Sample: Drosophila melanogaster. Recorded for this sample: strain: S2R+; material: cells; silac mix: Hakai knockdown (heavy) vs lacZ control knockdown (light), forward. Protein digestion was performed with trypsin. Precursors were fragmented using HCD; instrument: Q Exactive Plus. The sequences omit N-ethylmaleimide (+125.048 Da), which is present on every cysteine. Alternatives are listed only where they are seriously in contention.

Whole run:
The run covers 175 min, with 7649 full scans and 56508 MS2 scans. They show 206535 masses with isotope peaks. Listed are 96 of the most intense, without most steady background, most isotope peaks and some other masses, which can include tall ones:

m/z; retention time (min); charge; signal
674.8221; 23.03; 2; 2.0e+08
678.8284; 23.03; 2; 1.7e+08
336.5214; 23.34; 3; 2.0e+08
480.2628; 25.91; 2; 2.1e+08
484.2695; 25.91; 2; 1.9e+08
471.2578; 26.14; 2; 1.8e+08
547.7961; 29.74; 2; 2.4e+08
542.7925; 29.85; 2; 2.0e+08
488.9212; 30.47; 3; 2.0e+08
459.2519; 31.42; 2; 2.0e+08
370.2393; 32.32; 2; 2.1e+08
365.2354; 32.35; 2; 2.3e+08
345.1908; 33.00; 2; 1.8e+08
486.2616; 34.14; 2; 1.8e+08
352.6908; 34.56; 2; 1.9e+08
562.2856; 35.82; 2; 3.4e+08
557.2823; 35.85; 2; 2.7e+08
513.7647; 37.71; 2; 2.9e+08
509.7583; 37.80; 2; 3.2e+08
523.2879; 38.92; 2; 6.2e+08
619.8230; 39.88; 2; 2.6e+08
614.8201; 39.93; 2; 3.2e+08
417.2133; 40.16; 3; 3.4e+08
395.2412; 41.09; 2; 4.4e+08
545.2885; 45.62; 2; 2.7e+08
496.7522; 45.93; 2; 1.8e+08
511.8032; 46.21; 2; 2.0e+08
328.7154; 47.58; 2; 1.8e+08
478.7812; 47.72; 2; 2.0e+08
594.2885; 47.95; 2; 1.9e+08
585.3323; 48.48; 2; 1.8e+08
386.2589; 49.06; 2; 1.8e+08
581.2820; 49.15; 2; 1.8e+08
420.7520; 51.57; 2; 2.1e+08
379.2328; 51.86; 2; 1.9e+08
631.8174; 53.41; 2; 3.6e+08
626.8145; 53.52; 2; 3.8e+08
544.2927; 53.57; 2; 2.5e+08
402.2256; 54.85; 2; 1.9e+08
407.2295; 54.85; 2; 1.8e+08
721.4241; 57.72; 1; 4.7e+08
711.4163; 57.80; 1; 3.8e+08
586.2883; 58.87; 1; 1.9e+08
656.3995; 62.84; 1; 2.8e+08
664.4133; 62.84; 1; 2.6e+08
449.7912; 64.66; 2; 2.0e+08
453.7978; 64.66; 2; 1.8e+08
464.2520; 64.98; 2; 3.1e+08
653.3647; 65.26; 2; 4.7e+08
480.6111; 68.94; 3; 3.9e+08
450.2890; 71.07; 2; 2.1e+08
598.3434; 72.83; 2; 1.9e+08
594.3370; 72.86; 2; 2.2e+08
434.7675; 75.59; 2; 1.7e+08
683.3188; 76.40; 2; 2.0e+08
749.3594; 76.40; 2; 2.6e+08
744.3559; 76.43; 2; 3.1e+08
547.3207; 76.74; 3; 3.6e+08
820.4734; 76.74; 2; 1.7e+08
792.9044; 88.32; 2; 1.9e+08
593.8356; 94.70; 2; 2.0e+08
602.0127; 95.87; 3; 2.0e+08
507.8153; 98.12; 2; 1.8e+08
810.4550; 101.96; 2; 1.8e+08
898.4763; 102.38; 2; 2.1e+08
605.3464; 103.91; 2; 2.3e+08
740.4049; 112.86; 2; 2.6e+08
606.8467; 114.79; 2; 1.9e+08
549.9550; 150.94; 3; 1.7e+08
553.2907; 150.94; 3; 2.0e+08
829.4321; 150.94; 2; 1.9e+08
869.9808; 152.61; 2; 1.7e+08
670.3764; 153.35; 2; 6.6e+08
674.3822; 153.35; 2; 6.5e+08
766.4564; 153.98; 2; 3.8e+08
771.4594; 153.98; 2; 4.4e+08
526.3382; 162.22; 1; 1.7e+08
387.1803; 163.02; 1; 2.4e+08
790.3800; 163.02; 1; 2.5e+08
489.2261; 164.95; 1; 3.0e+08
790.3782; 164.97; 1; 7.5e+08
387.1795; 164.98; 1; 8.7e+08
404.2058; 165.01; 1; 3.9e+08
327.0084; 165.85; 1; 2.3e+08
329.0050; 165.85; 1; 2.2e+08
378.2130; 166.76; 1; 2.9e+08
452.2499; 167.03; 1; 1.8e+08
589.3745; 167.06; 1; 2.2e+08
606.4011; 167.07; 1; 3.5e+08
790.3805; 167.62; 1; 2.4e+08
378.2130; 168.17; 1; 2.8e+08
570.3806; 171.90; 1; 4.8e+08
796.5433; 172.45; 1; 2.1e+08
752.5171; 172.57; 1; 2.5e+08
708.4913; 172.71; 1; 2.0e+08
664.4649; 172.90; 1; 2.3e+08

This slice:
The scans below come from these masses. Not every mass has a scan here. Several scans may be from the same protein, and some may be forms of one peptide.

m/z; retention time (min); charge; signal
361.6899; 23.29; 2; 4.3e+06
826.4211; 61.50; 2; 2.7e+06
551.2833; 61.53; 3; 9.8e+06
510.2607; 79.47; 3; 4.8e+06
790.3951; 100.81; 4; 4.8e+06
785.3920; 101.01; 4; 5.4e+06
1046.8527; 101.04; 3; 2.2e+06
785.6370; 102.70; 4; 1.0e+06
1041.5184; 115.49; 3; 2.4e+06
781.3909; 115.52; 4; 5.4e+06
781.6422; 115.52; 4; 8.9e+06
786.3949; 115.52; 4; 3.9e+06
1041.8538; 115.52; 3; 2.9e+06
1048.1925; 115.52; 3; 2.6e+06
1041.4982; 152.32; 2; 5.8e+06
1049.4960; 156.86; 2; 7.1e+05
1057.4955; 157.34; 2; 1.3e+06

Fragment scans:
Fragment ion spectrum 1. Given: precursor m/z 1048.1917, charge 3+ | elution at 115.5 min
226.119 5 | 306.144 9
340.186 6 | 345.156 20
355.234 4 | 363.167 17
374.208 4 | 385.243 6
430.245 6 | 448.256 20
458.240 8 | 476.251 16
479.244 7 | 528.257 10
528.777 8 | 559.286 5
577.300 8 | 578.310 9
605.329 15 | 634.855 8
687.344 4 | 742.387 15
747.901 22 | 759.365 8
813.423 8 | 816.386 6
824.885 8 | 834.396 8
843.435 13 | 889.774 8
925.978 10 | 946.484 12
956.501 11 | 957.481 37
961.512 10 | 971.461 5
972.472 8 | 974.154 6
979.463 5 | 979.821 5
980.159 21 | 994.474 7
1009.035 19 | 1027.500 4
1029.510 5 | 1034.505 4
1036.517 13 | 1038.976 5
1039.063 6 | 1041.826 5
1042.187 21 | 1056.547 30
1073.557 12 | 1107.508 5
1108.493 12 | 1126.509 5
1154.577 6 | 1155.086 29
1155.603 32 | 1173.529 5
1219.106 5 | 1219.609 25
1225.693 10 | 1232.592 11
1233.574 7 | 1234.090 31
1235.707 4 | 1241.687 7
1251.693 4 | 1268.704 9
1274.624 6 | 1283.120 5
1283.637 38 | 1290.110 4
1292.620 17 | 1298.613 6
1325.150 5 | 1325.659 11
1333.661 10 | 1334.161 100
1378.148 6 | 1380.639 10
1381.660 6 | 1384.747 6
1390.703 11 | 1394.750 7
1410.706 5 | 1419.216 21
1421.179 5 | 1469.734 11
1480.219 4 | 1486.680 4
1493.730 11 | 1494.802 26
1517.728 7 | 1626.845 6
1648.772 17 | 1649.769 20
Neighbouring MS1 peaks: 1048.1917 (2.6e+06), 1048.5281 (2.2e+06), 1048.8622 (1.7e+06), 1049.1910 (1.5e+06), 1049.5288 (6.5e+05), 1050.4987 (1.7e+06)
Candidate: GFTGITQEYER[+10.0083]PQMPELVVNTHGYTVR[+10.0083] (almost certain)
Source protein: LD25351p (Papss, Q961A8)
Fragment annotation:
- y3, 385.243
- y5, 605.329
- y6, 742.387
- y7, 843.435
- y8, 957.481
- y8 2+, 479.244
- y9, 1056.547
- y9 2+, 528.777
- y10 2+, 578.310
- y11, 1268.704
- y11 2+, 634.855
- y13, 1494.802
- y13 2+, 747.901
- y14 2+, 813.423
- y16 2+, 925.978
- y17 2+, 1009.035
- y18 2+, 1073.557
- y19 2+, 1155.086
- y20 2+, 1219.609
- y21 2+, 1283.637
- y22 2+, 1334.161
- y23 2+, 1390.703
- y24 2+, 1419.216
- y24 3+, 946.484
- y25 2+, 1469.734
- y25 3+, 980.159
- b3, 306.144
- b4, 363.167
- b5, 476.251
- b6, 577.300
- b8, 834.396
- b10, 1126.509
- b11, 1292.620
- b13, 1517.728
- b13 2+, 759.365
- b14, 1648.772
- b14 2+, 824.885
- b17 2+, 994.474
- y22-H2O 2+, 1325.150
- y22-NH3 2+, 1325.659
- y24-NH3 2+, 1410.706
- b4-H2O, 345.156
- b5-H2O, 458.240
- b6-H2O, 559.286
- b7-H2O, 687.344
- b8-H2O, 816.386
- b9-H2O, 979.463
- b10-H2O, 1108.493
- b25-H2O 2+, 1421.179
- a5, 448.256
- parent-H2O 3+, 1042.187
- internal PQ, 226.119
- internal PEL, 340.186
- b14 isotope, 1649.769

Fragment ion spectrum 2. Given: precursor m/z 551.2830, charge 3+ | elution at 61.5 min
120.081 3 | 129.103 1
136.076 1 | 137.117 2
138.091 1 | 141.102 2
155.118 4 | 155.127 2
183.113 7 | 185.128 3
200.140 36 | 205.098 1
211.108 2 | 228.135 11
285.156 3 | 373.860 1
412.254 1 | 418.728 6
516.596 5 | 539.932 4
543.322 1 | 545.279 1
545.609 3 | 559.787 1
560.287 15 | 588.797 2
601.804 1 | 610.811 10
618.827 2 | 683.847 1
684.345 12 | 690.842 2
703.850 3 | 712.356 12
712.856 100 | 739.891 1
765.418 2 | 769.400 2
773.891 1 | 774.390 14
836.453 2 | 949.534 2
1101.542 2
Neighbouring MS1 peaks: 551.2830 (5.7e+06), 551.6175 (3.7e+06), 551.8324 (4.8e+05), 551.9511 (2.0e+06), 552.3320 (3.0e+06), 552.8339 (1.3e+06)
Candidate: NLGFTPADR[+10.0083]EENIR[+10.0083] (almost certain)
Source protein: LD25351p (Papss, Q961A8)
Fragment annotation:
- y1, 185.128
- y3, 412.254
- y6, 836.453
- y6 2+, 418.728
- y9 2+, 560.287
- y10 2+, 610.811
- y11 2+, 684.345
- y12 2+, 712.856
- y13 2+, 769.400
- b2, 228.135
- b3, 285.156
- y10-H2O 2+, 601.804
- y12-H2O 2+, 703.850
- b2-NH3, 211.108
- a2, 200.140
- parent-H2O 3+, 545.279
- parent-NH3 3+, 545.609
- internal GF, 205.098
- imm F, 120.081

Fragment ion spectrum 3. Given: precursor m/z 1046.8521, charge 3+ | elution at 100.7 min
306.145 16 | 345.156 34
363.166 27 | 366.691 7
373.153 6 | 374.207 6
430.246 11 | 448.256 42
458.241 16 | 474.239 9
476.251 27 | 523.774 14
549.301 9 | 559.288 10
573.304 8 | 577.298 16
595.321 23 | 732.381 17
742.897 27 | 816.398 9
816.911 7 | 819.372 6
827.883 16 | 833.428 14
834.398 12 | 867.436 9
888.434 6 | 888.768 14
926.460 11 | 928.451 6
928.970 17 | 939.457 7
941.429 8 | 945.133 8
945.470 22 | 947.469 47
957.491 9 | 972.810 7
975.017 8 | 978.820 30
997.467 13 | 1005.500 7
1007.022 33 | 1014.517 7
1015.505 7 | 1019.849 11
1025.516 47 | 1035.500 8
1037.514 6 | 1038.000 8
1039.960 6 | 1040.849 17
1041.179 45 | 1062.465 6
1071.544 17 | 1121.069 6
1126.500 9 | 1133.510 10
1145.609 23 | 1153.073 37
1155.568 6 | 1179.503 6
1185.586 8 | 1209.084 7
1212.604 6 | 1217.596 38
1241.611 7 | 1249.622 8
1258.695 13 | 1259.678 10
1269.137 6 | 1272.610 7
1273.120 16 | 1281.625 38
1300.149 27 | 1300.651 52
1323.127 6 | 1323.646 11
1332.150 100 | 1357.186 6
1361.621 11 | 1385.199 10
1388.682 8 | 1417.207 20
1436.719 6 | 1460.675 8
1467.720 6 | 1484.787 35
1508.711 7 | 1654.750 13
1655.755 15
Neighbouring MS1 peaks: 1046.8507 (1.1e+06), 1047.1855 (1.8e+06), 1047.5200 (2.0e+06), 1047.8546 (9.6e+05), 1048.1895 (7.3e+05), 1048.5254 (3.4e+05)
Compared with scan 1, the neutral mass is about 4.02 Da lighter. Recurring here: that scan's b3, b4, b5, b6, b8 and b10. Moved by the same mass, divided by the ion's charge: that scan's y17 2+ to 1007.022, y18 2+ to 1071.544, y19 2+ to 1153.073, y20 2+ to 1217.596, y21 2+ to 1281.625.
Candidate: GFTGITQEYERPQM[+15.9949]PELVVNTHGYTVR (almost certain)
Source protein: LD25351p (Papss, Q961A8)
Fragment annotation:
- y5, 595.321
- y6, 732.381
- y6 2+, 366.691
- y7, 833.428
- y8, 947.469
- y8 2+, 474.239
- y9 2+, 523.774
- y10, 1145.609
- y10 2+, 573.304
- y11, 1258.695
- y13, 1484.787
- y13 2+, 742.897
- y16 2+, 928.970
- y17 2+, 1007.022
- y18 2+, 1071.544
- y19 2+, 1153.073
- y20 2+, 1217.596
- y21 2+, 1281.625
- y22 2+, 1332.150
- y23 2+, 1388.682
- y24 2+, 1417.207
- y24 3+, 945.133
- y25 2+, 1467.720
- y25 3+, 978.820
- b3, 306.145
- b4, 363.166
- b5, 476.251
- b6, 577.298
- b8, 834.398
- b9, 997.467
- b10, 1126.500
- b14, 1654.750
- b14 2+, 827.883
- b22 2+, 1272.610
- y17-CH4SO 2+, 975.017
- y19-CH4SO 2+, 1121.069
- y20-NH3 2+, 1209.084
- y21-CH4SO 2+, 1249.622
- y21-NH3 2+, 1273.120
- y22-CH4SO 2+, 1300.149
- y22-NH3 2+, 1323.646
- y24-CH4SO 2+, 1385.199
- b4-H2O, 345.156
- b5-H2O, 458.241
- b6-H2O, 559.288
- b14-NH3 2+, 819.372
- b18-H2O 2+, 1038.000
- a5, 448.256
- a6, 549.301
- parent-CH4SO 3+, 1025.516
- parent-H2O 3+, 1040.849
- parent-NH3 3+, 1041.179
- internal PQM[+15.9949], 373.153
- y24 3+ isotope, 945.470
- y22-CH4SO 2+ isotope, 1300.651
- b14 isotope, 1655.755

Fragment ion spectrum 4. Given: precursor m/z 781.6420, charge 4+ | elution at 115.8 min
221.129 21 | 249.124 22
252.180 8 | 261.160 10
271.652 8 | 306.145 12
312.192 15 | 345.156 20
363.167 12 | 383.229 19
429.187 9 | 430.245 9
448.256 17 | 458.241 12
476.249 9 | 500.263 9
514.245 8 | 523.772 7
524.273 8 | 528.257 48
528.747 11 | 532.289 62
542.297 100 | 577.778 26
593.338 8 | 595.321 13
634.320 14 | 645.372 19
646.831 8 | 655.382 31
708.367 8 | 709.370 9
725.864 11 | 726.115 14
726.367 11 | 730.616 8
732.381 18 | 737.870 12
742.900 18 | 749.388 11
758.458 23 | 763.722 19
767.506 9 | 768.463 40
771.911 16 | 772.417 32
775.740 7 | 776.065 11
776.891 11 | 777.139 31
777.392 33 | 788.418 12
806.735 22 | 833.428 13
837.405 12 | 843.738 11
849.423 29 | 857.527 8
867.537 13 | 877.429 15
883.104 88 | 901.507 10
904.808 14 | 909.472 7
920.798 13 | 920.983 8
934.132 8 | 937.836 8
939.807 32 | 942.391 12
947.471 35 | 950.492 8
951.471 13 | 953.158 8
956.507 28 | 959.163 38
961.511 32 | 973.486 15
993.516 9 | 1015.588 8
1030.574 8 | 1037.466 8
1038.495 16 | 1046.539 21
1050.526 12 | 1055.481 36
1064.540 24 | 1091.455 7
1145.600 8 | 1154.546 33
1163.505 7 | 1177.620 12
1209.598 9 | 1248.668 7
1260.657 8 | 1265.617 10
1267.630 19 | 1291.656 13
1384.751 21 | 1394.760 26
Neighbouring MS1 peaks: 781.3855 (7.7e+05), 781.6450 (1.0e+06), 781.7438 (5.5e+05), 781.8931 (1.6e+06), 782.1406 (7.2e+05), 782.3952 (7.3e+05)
Candidate: GFTGITQEYERPQMPELVVNTHGYTVR at M+1 (almost certain)
Source protein: LD25351p (Papss, Q961A8)
Fragment annotation:
- y5, 595.321
- y6, 732.381
- y7, 833.428
- y8, 947.471
- y9, 1046.539
- y9 2+, 523.772
- y10, 1145.600
- y13 2+, 742.900
- y16 2+, 920.983
- y18 3+, 709.370
- y19 3+, 763.722
- y20 2+, 1209.598
- y20 3+, 806.735
- y21 3+, 849.423
- y22 3+, 883.104
- y23 3+, 920.798
- y24 3+, 939.807
- y25 3+, 973.486
- b3, 306.145
- b4, 363.167
- b5, 476.249
- b4-H2O, 345.156
- b5-H2O, 458.241
- a5, 448.256
- parent-H2O 4+, 776.891
- parent-NH3 4+, 777.139
- y9 2+ isotope, 524.273
- parent-NH3 4+ isotope, 777.392

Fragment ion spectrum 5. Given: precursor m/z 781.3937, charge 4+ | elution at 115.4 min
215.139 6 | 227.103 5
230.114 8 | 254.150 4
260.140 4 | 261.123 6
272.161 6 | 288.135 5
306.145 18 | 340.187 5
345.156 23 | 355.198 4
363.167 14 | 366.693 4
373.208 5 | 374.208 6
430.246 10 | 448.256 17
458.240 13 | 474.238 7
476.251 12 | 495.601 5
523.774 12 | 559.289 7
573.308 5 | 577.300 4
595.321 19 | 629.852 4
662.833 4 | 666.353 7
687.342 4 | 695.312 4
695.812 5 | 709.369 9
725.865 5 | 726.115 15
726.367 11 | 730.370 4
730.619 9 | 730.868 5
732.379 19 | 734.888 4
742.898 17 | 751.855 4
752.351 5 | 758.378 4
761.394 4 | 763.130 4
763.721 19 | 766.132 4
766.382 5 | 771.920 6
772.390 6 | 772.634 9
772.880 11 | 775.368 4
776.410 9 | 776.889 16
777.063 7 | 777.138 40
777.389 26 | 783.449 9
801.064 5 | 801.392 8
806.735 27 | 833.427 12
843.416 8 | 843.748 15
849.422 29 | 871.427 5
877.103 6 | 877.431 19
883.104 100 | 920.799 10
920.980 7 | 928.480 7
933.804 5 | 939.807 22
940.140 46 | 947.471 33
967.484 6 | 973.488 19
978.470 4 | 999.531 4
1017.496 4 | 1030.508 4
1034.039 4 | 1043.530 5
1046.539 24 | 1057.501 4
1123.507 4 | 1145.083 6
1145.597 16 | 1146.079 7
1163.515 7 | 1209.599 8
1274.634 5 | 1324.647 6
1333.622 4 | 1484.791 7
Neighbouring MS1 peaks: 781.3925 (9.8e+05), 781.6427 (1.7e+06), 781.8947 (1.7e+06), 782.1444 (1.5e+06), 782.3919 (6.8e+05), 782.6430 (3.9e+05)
Against scan 3, this peptide measures about 15.99 Da lighter. Shared peaks include that scan's y6 2+, y7, y8, y8 2+, y9 2+, y10 2+, y13 and y13 2+. Moved by the same mass, divided by the ion's charge: scan 3's y16 2+ to 920.980, y19 2+ to 1145.083, y20 2+ to 1209.599, y24 3+ to 939.807, y25 3+ to 973.488.
Candidate: GFTGITQEYERPQMPELVVNTHGYTVR (almost certain)
Source protein: LD25351p (Papss, Q961A8)
Fragment annotation:
- y5, 595.321
- y6, 732.379
- y6 2+, 366.693
- y7, 833.427
- y8, 947.471
- y8 2+, 474.238
- y9, 1046.539
- y9 2+, 523.774
- y10 2+, 573.308
- y11 2+, 629.852
- y13, 1484.791
- y13 2+, 742.898
- y13 3+, 495.601
- y16 2+, 920.980
- y17 3+, 666.353
- y18 3+, 709.369
- y19 2+, 1145.083
- y19 3+, 763.721
- y20 2+, 1209.599
- y20 3+, 806.735
- y21 3+, 849.422
- y22 3+, 883.104
- y23 3+, 920.799
- y24 3+, 939.807
- y25 3+, 973.488
- y25 4+, 730.370
- b3, 306.145
- b4, 363.167
- b5, 476.251
- b6, 577.300
- b22 3+, 843.416
- b3-H2O, 288.135
- b4-H2O, 345.156
- b5-H2O, 458.240
- b6-H2O, 559.289
- b7-H2O, 687.342
- a5, 448.256
- parent-H2O 4+, 776.889
- parent-NH3 4+, 777.138
- internal IT, 215.139
- internal PE, 227.103
- internal TQ, 230.114
- internal TGI-H2O, 254.150
- internal TGI, 272.161
- internal PEL, 340.187
- internal TGIT, 373.208
- y25 4+ isotope, 730.619
- y25 4+ 2nd isotope, 730.868
- parent-NH3 4+ isotope, 777.389
- b22 3+ isotope, 843.748
- y24 3+ isotope, 940.140

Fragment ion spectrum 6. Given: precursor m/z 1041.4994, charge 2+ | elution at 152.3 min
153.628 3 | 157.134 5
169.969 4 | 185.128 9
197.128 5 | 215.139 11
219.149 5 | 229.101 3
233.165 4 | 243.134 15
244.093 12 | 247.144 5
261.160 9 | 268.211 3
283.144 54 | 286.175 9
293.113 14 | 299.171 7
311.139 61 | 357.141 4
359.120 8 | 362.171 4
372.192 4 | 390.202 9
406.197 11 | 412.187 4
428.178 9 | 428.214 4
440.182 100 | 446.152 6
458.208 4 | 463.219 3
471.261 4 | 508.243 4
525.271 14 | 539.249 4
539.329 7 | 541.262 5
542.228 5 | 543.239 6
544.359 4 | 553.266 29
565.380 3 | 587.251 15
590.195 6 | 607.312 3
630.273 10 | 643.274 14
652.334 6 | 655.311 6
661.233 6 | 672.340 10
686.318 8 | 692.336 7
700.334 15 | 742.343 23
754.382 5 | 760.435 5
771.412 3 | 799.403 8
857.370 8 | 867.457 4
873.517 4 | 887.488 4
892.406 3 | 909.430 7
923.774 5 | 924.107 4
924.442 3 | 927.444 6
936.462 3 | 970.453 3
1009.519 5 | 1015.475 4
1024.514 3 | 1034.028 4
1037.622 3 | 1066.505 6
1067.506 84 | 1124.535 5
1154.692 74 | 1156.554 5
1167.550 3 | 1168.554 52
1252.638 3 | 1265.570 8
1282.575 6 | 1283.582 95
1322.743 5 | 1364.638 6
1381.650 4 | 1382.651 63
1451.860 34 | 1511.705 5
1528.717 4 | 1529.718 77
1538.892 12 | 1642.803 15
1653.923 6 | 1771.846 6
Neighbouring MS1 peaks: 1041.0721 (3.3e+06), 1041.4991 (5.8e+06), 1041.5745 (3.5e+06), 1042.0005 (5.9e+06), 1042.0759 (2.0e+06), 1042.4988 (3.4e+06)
Candidate: FYEIFVDTPLDVCETR[+10.0083] (almost certain)
Source protein: LD25351p (Papss, Q961A8)
Fragment annotation:
- y1, 185.128
- y2, 286.175
- y4, 643.274
- y5, 742.343
- y6, 857.370
- y7, 970.453
- y8, 1067.506
- y9, 1168.554
- y10, 1283.582
- y11, 1382.651
- y12, 1529.718
- y13, 1642.803
- y14, 1771.846
- b2, 311.139
- b3, 440.182
- b4, 553.266
- b5, 700.334
- b6, 799.403
- b8, 1015.475
- y10-H2O, 1265.570
- y11-H2O, 1364.638
- y12-H2O, 1511.705
- a2, 283.144
- a3, 412.187
- a4, 525.271
- a5, 672.340
- a6, 771.412
- internal EI-CO, 215.139
- internal FV-CO, 219.149
- internal IF-CO, 233.165
- internal EI, 243.134
- internal FV, 247.144
- internal IF, 261.160
- internal YE, 293.113
- internal FVD, 362.171
- internal EIF-H2O, 372.192
- internal EIF, 390.202
- internal YEI, 406.197
- internal FVDT, 463.219

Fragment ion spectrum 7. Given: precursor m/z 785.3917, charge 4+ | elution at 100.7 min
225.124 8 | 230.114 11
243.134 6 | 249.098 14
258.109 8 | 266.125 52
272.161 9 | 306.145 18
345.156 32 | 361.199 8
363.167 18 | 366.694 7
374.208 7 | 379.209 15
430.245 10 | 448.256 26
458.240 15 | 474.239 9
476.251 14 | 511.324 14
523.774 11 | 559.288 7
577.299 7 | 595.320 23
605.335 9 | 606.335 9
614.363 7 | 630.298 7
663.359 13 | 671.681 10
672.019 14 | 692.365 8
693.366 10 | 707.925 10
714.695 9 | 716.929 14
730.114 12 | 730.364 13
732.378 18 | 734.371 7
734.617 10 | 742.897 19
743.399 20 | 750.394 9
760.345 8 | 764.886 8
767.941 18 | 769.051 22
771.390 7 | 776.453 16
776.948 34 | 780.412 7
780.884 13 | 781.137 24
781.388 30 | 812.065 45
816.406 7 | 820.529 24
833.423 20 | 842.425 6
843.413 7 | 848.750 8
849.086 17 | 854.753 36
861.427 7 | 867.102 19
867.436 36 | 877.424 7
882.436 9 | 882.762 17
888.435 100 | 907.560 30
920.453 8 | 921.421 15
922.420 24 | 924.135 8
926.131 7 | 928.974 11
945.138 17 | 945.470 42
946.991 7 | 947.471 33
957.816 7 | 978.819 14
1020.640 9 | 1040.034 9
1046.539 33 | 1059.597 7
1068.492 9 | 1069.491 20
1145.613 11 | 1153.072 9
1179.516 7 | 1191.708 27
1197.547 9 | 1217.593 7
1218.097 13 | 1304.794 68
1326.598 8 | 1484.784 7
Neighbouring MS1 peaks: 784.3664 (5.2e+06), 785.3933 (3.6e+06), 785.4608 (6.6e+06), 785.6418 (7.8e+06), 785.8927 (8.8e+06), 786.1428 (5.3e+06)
Same neutral mass as scan 3, at another charge and at about the same time. Recurring here: scan 3's y10, y13, y13 2+, y16 2+, y19 2+, y20 2+, y24 3+ and y25 3+.
Candidate: GFTGITQEYERPQM[+15.9949]PELVVNTHGYTVR (almost certain)
Source protein: LD25351p (Papss, Q961A8)
Fragment annotation:
- y5, 595.320
- y6, 732.378
- y6 2+, 366.694
- y7, 833.423
- y8, 947.471
- y8 2+, 474.239
- y9, 1046.539
- y9 2+, 523.774
- y10, 1145.613
- y13, 1484.784
- y13 2+, 742.897
- y16 2+, 928.974
- y17 3+, 671.681
- y18 3+, 714.695
- y19 2+, 1153.072
- y19 3+, 769.051
- y20 2+, 1217.593
- y20 3+, 812.065
- y21 3+, 854.753
- y22 3+, 888.435
- y23 3+, 926.131
- y24 3+, 945.138
- y25 3+, 978.819
- y25 4+, 734.371
- b3, 306.145
- b4, 363.167
- b5, 476.251
- b6, 577.299
- b22 3+, 848.750
- y16-NH3 2+, 920.453
- b4-H2O, 345.156
- b5-H2O, 458.240
- b6-H2O, 559.288
- a5, 448.256
- parent-H2O 4+, 780.884
- parent-NH3 4+, 781.137
- internal EL-H2O, 225.124
- internal TQ, 230.114
- internal EL, 243.134
- internal QE, 258.109
- internal TGI, 272.161
- y17 3+ isotope, 672.019
- y25 4+ isotope, 734.617
- y13 2+ isotope, 743.399
- parent-NH3 4+ isotope, 781.388
- b22 3+ isotope, 849.086
- y24 3+ isotope, 945.470
- y20 2+ isotope, 1218.097

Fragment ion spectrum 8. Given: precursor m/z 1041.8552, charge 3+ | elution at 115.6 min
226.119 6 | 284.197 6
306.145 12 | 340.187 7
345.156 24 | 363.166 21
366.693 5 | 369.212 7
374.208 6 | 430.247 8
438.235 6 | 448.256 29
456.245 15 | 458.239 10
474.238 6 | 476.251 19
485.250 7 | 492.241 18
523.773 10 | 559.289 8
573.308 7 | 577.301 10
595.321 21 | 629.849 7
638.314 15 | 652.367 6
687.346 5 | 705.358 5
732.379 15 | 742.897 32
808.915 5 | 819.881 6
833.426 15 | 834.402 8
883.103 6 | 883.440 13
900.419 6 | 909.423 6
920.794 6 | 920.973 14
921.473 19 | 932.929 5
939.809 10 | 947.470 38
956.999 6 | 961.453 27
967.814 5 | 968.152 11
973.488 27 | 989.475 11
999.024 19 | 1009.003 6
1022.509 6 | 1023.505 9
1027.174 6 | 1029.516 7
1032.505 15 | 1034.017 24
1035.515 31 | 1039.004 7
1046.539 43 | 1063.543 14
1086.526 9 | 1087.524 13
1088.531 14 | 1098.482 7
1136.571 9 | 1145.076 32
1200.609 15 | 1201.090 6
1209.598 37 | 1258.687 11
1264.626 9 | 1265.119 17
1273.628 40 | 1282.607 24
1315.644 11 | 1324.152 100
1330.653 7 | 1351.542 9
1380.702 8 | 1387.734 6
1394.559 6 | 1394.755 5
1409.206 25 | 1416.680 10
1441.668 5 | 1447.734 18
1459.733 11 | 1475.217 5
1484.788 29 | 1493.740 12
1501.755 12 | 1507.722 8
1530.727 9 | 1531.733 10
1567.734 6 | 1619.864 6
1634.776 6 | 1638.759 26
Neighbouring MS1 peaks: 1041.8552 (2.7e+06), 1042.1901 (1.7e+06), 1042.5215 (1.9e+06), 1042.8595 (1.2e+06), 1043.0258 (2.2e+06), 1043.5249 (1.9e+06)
Candidate: GFTGITQEYERPQMPELVVNTHGYTVR at M+1 (almost certain)
Source protein: LD25351p (Papss, Q961A8)
Fragment annotation:
- y5, 595.321
- y6, 732.379
- y6 2+, 366.693
- y7, 833.426
- y8, 947.470
- y8 2+, 474.238
- y9, 1046.539
- y9 2+, 523.773
- y10 2+, 573.308
- y11, 1258.687
- y11 2+, 629.849
- y12, 1387.734
- y13, 1484.788
- y13 2+, 742.897
- y16 2+, 920.973
- y17 2+, 999.024
- y18 2+, 1063.543
- y19 2+, 1145.076
- y20 2+, 1209.598
- y21 2+, 1273.628
- y22 2+, 1324.152
- y23 2+, 1380.702
- y24 2+, 1409.206
- y24 3+, 939.809
- y25 2+, 1459.733
- y25 3+, 973.488
- y26 3+, 1022.509
- b3, 306.145
- b4, 363.166
- b5, 476.251
- b6, 577.301
- b7, 705.358
- b8, 834.402
- b11, 1282.607
- b13, 1507.722
- b14, 1638.759
- b14 2+, 819.881
- b16 2+, 932.929
- b17 2+, 989.475
- b18 2+, 1039.004
- b22 2+, 1264.626
- y9-NH3, 1029.516
- y20-NH3 2+, 1201.090
- y21-NH3 2+, 1265.119
- y22-NH3 2+, 1315.644
- b4-H2O, 345.156
- b5-H2O, 458.239
- b6-H2O, 559.289
- b7-H2O, 687.346
- b25-NH3 2+, 1416.680
- a5, 448.256
- parent-H2O 3+, 1035.515
- internal PQ, 226.119
- internal PEL, 340.187
- internal PELVVN, 652.367
- y16 2+ isotope, 921.473

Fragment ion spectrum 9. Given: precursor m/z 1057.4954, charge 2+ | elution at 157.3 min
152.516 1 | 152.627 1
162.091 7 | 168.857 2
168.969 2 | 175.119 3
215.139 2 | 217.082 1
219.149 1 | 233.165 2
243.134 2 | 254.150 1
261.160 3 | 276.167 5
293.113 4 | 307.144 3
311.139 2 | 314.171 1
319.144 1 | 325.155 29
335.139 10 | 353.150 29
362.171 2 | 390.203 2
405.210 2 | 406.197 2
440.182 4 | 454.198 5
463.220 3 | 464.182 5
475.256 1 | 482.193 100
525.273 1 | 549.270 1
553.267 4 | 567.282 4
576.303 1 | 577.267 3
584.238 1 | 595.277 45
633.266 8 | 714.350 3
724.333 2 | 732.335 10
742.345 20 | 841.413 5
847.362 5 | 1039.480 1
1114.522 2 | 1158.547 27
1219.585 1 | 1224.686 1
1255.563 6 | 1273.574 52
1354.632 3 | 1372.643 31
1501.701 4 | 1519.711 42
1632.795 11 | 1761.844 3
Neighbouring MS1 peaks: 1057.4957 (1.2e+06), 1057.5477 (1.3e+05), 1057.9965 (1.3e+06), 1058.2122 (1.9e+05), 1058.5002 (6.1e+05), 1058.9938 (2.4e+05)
Candidate: [+42.0106]-FYEIFVDTPLDVCETR (highly likely)
Source protein: LD25351p (Papss, Q961A8)
Fragment annotation:
- y1, 175.119
- y2, 276.167
- y3, 405.210
- y4, 633.266
- y5, 732.335
- y6, 847.362
- y9, 1158.547
- y10, 1273.574
- y11, 1372.643
- y12, 1519.711
- y13, 1632.795
- y14, 1761.844
- b2, 353.150
- b3, 482.193
- b4, 595.277
- b5, 742.345
- b6, 841.413
- y10-H2O, 1255.563
- y11-H2O, 1354.632
- y12-H2O, 1501.701
- b2-H2O, 335.139
- b3-H2O, 464.182
- b4-H2O, 577.267
- b5-H2O, 724.333
- b8-H2O, 1039.480
- a1, 162.091
- a2, 325.155
- a3, 454.198
- a4, 567.282
- a5, 714.350
- internal EI-CO, 215.139
- internal DT, 217.082
- internal IF-CO, 233.165
- internal EI, 243.134
- internal IF, 261.160
- internal YE, 293.113
- internal FVD, 362.171
- internal EIF, 390.203
- internal YEI, 406.197
- internal FVDT, 463.220
- internal IFVD, 475.256
- internal YEIF, 553.267

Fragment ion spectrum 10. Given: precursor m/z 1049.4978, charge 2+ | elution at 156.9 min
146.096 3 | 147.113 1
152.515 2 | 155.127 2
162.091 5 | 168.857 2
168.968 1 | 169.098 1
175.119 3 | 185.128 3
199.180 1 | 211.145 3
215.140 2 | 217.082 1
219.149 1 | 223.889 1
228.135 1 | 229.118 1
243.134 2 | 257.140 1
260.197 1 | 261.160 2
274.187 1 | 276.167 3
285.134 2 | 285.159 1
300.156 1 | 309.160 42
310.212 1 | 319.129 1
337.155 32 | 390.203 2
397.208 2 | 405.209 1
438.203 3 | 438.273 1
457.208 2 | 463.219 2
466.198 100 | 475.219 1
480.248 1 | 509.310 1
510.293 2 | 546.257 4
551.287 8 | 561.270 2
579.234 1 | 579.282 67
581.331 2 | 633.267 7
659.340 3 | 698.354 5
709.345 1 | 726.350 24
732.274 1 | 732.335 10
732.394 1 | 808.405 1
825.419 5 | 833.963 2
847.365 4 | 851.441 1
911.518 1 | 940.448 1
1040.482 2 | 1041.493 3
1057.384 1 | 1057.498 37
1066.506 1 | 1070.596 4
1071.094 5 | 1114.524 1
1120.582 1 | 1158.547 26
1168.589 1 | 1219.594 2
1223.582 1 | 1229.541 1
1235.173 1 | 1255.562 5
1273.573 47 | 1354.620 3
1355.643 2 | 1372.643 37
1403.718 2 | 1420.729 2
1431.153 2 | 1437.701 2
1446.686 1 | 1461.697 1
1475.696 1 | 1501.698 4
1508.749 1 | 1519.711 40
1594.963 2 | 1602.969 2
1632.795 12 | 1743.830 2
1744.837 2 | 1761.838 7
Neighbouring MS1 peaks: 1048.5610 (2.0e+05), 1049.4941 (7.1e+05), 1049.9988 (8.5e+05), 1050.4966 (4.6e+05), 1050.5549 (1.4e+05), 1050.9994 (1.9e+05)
Compared with scan 9, the neutral mass is about 16.00 Da lighter. Shared peaks include that scan's y5, y6, y9, y10, y11, y12, y13 and y14. Moved by the same mass: scan 9's b2 to 337.155, b3 to 466.198, b4 to 579.282, b5 to 726.350, b6 to 825.419.
Candidate: [+26.0157]-FYEIFVDTPLDVCETR (highly likely)
Source protein: LD25351p (Papss, Q961A8)
Fragment annotation:
- y1, 175.119
- y2, 276.167
- y3, 405.209
- y4, 633.267
- y5, 732.335
- y6, 847.365
- y8, 1057.498
- y9, 1158.547
- y10, 1273.573
- y11, 1372.643
- y12, 1519.711
- y13, 1632.795
- y14, 1761.838
- b2, 337.155
- b3, 466.198
- b4, 579.282
- b5, 726.350
- b6, 825.419
- b7, 940.448
- b8, 1041.493
- y10-H2O, 1255.562
- y12-H2O, 1501.698
- y14-H2O, 1743.830
- b4-H2O, 561.270
- a1, 146.096
- a2, 309.160
- a3, 438.203
- a4, 551.287
- a5, 698.354
- parent-H2O 2+, 1040.482
- internal PL, 211.145
- internal EI-CO, 215.140
- internal DT, 217.082
- internal LD, 229.118
- internal EI, 243.134
- internal IF, 261.160
- internal EIF, 390.203
- internal FVDT, 463.219
- y14-H2O isotope, 1744.837

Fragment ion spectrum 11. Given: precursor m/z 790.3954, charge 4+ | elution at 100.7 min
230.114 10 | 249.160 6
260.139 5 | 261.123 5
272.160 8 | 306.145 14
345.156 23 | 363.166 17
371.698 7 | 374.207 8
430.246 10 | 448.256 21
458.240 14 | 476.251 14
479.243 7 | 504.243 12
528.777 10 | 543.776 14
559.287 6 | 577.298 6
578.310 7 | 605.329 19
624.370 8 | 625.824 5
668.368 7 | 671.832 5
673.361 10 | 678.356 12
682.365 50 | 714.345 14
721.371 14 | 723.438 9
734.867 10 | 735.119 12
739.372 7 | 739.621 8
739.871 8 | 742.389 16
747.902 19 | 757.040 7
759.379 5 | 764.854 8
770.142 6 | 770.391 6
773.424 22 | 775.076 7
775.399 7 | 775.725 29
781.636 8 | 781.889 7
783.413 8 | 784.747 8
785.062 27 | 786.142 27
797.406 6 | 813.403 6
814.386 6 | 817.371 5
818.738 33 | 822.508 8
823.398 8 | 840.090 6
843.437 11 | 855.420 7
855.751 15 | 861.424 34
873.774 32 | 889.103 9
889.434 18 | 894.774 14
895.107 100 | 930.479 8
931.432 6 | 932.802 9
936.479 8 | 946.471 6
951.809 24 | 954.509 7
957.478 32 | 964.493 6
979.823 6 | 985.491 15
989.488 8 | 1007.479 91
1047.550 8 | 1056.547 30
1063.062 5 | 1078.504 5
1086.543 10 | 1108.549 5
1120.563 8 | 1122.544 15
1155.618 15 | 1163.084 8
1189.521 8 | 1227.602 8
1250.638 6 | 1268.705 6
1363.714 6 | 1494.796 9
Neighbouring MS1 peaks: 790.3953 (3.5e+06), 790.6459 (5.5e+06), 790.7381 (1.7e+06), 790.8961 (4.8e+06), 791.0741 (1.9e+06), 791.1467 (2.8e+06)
Compared with scan 1, this peptide measures about 16.00 Da heavier. Shared peaks include that scan's y8, y8 2+, y9, y9 2+, y10 2+, y11, y13 and y13 2+. Shifted by that mass, divided by the ion's charge: scan 1's y19 2+ to 1163.084, y20 2+ to 1227.602, y24 3+ to 951.809, y25 3+ to 985.491.
Candidate: GFTGITQEYER[+10.0083]PQM[+15.9949]PELVVNTHGYTVR[+10.0083] (almost certain)
Source protein: LD25351p (Papss, Q961A8)
Fragment annotation:
- y5, 605.329
- y6, 742.389
- y6 2+, 371.698
- y7, 843.437
- y8, 957.478
- y8 2+, 479.243
- y9, 1056.547
- y9 2+, 528.777
- y10, 1155.618
- y10 2+, 578.310
- y11, 1268.705
- y13, 1494.796
- y13 2+, 747.902
- y17 3+, 678.356
- y18 3+, 721.371
- y19 2+, 1163.084
- y19 3+, 775.725
- y20 2+, 1227.602
- y20 3+, 818.738
- y21 3+, 861.424
- y22 3+, 895.107
- y23 3+, 932.802
- y24 3+, 951.809
- y25 3+, 985.491
- y25 4+, 739.372
- b3, 306.145
- b4, 363.166
- b5, 476.251
- b6, 577.298
- b4-H2O, 345.156
- b5-H2O, 458.240
- b6-H2O, 559.287
- b8-NH3, 817.371
- a5, 448.256
- parent-NH3 4+, 786.142
- internal TQ, 230.114
- internal TGI, 272.160
- y25 4+ isotope, 739.621
- y25 4+ 2nd isotope, 739.871

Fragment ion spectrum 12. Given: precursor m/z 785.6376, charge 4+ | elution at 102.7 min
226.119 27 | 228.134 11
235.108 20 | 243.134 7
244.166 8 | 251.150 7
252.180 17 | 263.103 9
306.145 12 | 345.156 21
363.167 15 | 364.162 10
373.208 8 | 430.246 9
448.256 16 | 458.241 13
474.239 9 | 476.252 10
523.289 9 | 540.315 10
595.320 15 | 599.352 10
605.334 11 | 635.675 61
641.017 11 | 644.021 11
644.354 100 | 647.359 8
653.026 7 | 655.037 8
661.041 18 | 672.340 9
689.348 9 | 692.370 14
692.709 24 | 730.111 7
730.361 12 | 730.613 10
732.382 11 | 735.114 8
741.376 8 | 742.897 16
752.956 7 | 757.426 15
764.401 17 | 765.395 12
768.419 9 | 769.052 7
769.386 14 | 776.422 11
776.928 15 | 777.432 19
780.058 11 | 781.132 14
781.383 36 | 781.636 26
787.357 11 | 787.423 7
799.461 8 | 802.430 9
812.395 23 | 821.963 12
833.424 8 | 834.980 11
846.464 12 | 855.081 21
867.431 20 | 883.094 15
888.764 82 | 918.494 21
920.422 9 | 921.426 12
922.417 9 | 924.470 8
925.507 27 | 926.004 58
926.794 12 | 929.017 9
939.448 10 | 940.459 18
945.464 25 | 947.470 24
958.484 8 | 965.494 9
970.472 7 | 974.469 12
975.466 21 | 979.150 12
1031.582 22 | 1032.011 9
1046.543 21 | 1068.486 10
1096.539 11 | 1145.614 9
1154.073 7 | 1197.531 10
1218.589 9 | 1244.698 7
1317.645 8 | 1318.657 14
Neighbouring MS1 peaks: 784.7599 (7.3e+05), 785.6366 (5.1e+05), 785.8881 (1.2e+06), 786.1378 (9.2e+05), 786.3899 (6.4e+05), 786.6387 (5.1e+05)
Candidate: GFTGITQEYERPQM[+15.9949]PELVVNTHGYTVR at M+1 (about even); alternatively GFTGITQ[+0.9840]EYERPQM[+15.9949]PELVVNTHGYTVR (less likely); alternatively GFTGITQEYERPQ[+0.9840]M[+15.9949]PELVVNTHGYTVR (less likely)
Source protein: LD25351p (Papss, Q961A8)
Fragment annotation, assuming the first:
- y5, 595.320
- y6, 732.382
- y7, 833.424
- y8, 947.470
- y8 2+, 474.239
- y9, 1046.543
- y10, 1145.614
- y13 2+, 742.897
- y19 3+, 769.052
- b3, 306.145
- b4, 363.167
- b5, 476.252
- b19 2+, 1096.539
- b4-H2O, 345.156
- b5-H2O, 458.241
- a5, 448.256
- parent-CH4SO 4+, 769.386
- parent-NH3 4+, 781.132
- parent-NH3 4+ isotope, 781.383
- parent-NH3 4+ 2nd isotope, 781.636

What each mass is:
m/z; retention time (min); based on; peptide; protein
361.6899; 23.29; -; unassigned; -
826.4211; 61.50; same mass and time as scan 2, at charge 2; NLGFTPADR[+10.0083]EENIR[+10.0083]; Papss
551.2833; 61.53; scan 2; NLGFTPADR[+10.0083]EENIR[+10.0083]; Papss
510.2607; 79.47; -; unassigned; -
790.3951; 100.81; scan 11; GFTGITQEYER[+10.0083]PQM[+15.9949]PELVVNTHGYTVR[+10.0083]; Papss
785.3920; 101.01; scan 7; GFTGITQEYERPQM[+15.9949]PELVVNTHGYTVR; Papss
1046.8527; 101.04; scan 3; GFTGITQEYERPQM[+15.9949]PELVVNTHGYTVR; Papss
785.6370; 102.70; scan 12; GFTGITQEYERPQM[+15.9949]PELVVNTHGYTVR at M+1 (modification uncertain); Papss
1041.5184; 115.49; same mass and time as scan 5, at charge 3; GFTGITQEYERPQMPELVVNTHGYTVR; Papss
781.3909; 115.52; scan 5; GFTGITQEYERPQMPELVVNTHGYTVR; Papss
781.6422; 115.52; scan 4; GFTGITQEYERPQMPELVVNTHGYTVR at M+1; Papss
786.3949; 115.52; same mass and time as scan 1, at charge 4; GFTGITQEYER[+10.0083]PQMPELVVNTHGYTVR[+10.0083]; Papss
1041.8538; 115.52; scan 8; GFTGITQEYERPQMPELVVNTHGYTVR at M+1; Papss
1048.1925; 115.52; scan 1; GFTGITQEYER[+10.0083]PQMPELVVNTHGYTVR[+10.0083]; Papss
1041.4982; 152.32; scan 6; FYEIFVDTPLDVCETR[+10.0083]; Papss
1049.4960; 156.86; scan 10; [+26.0157]-FYEIFVDTPLDVCETR; Papss
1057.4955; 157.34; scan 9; [+42.0106]-FYEIFVDTPLDVCETR; Papss

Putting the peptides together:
- Scans 1, 2, 3, 4, 5, 6, 7, 8, 9, 10, 11 and 12: 3 peptides of LD25351p (Papss, Q961A8). These scans cover residues 92-105, 147-162 and 178-204 of its 629 residues.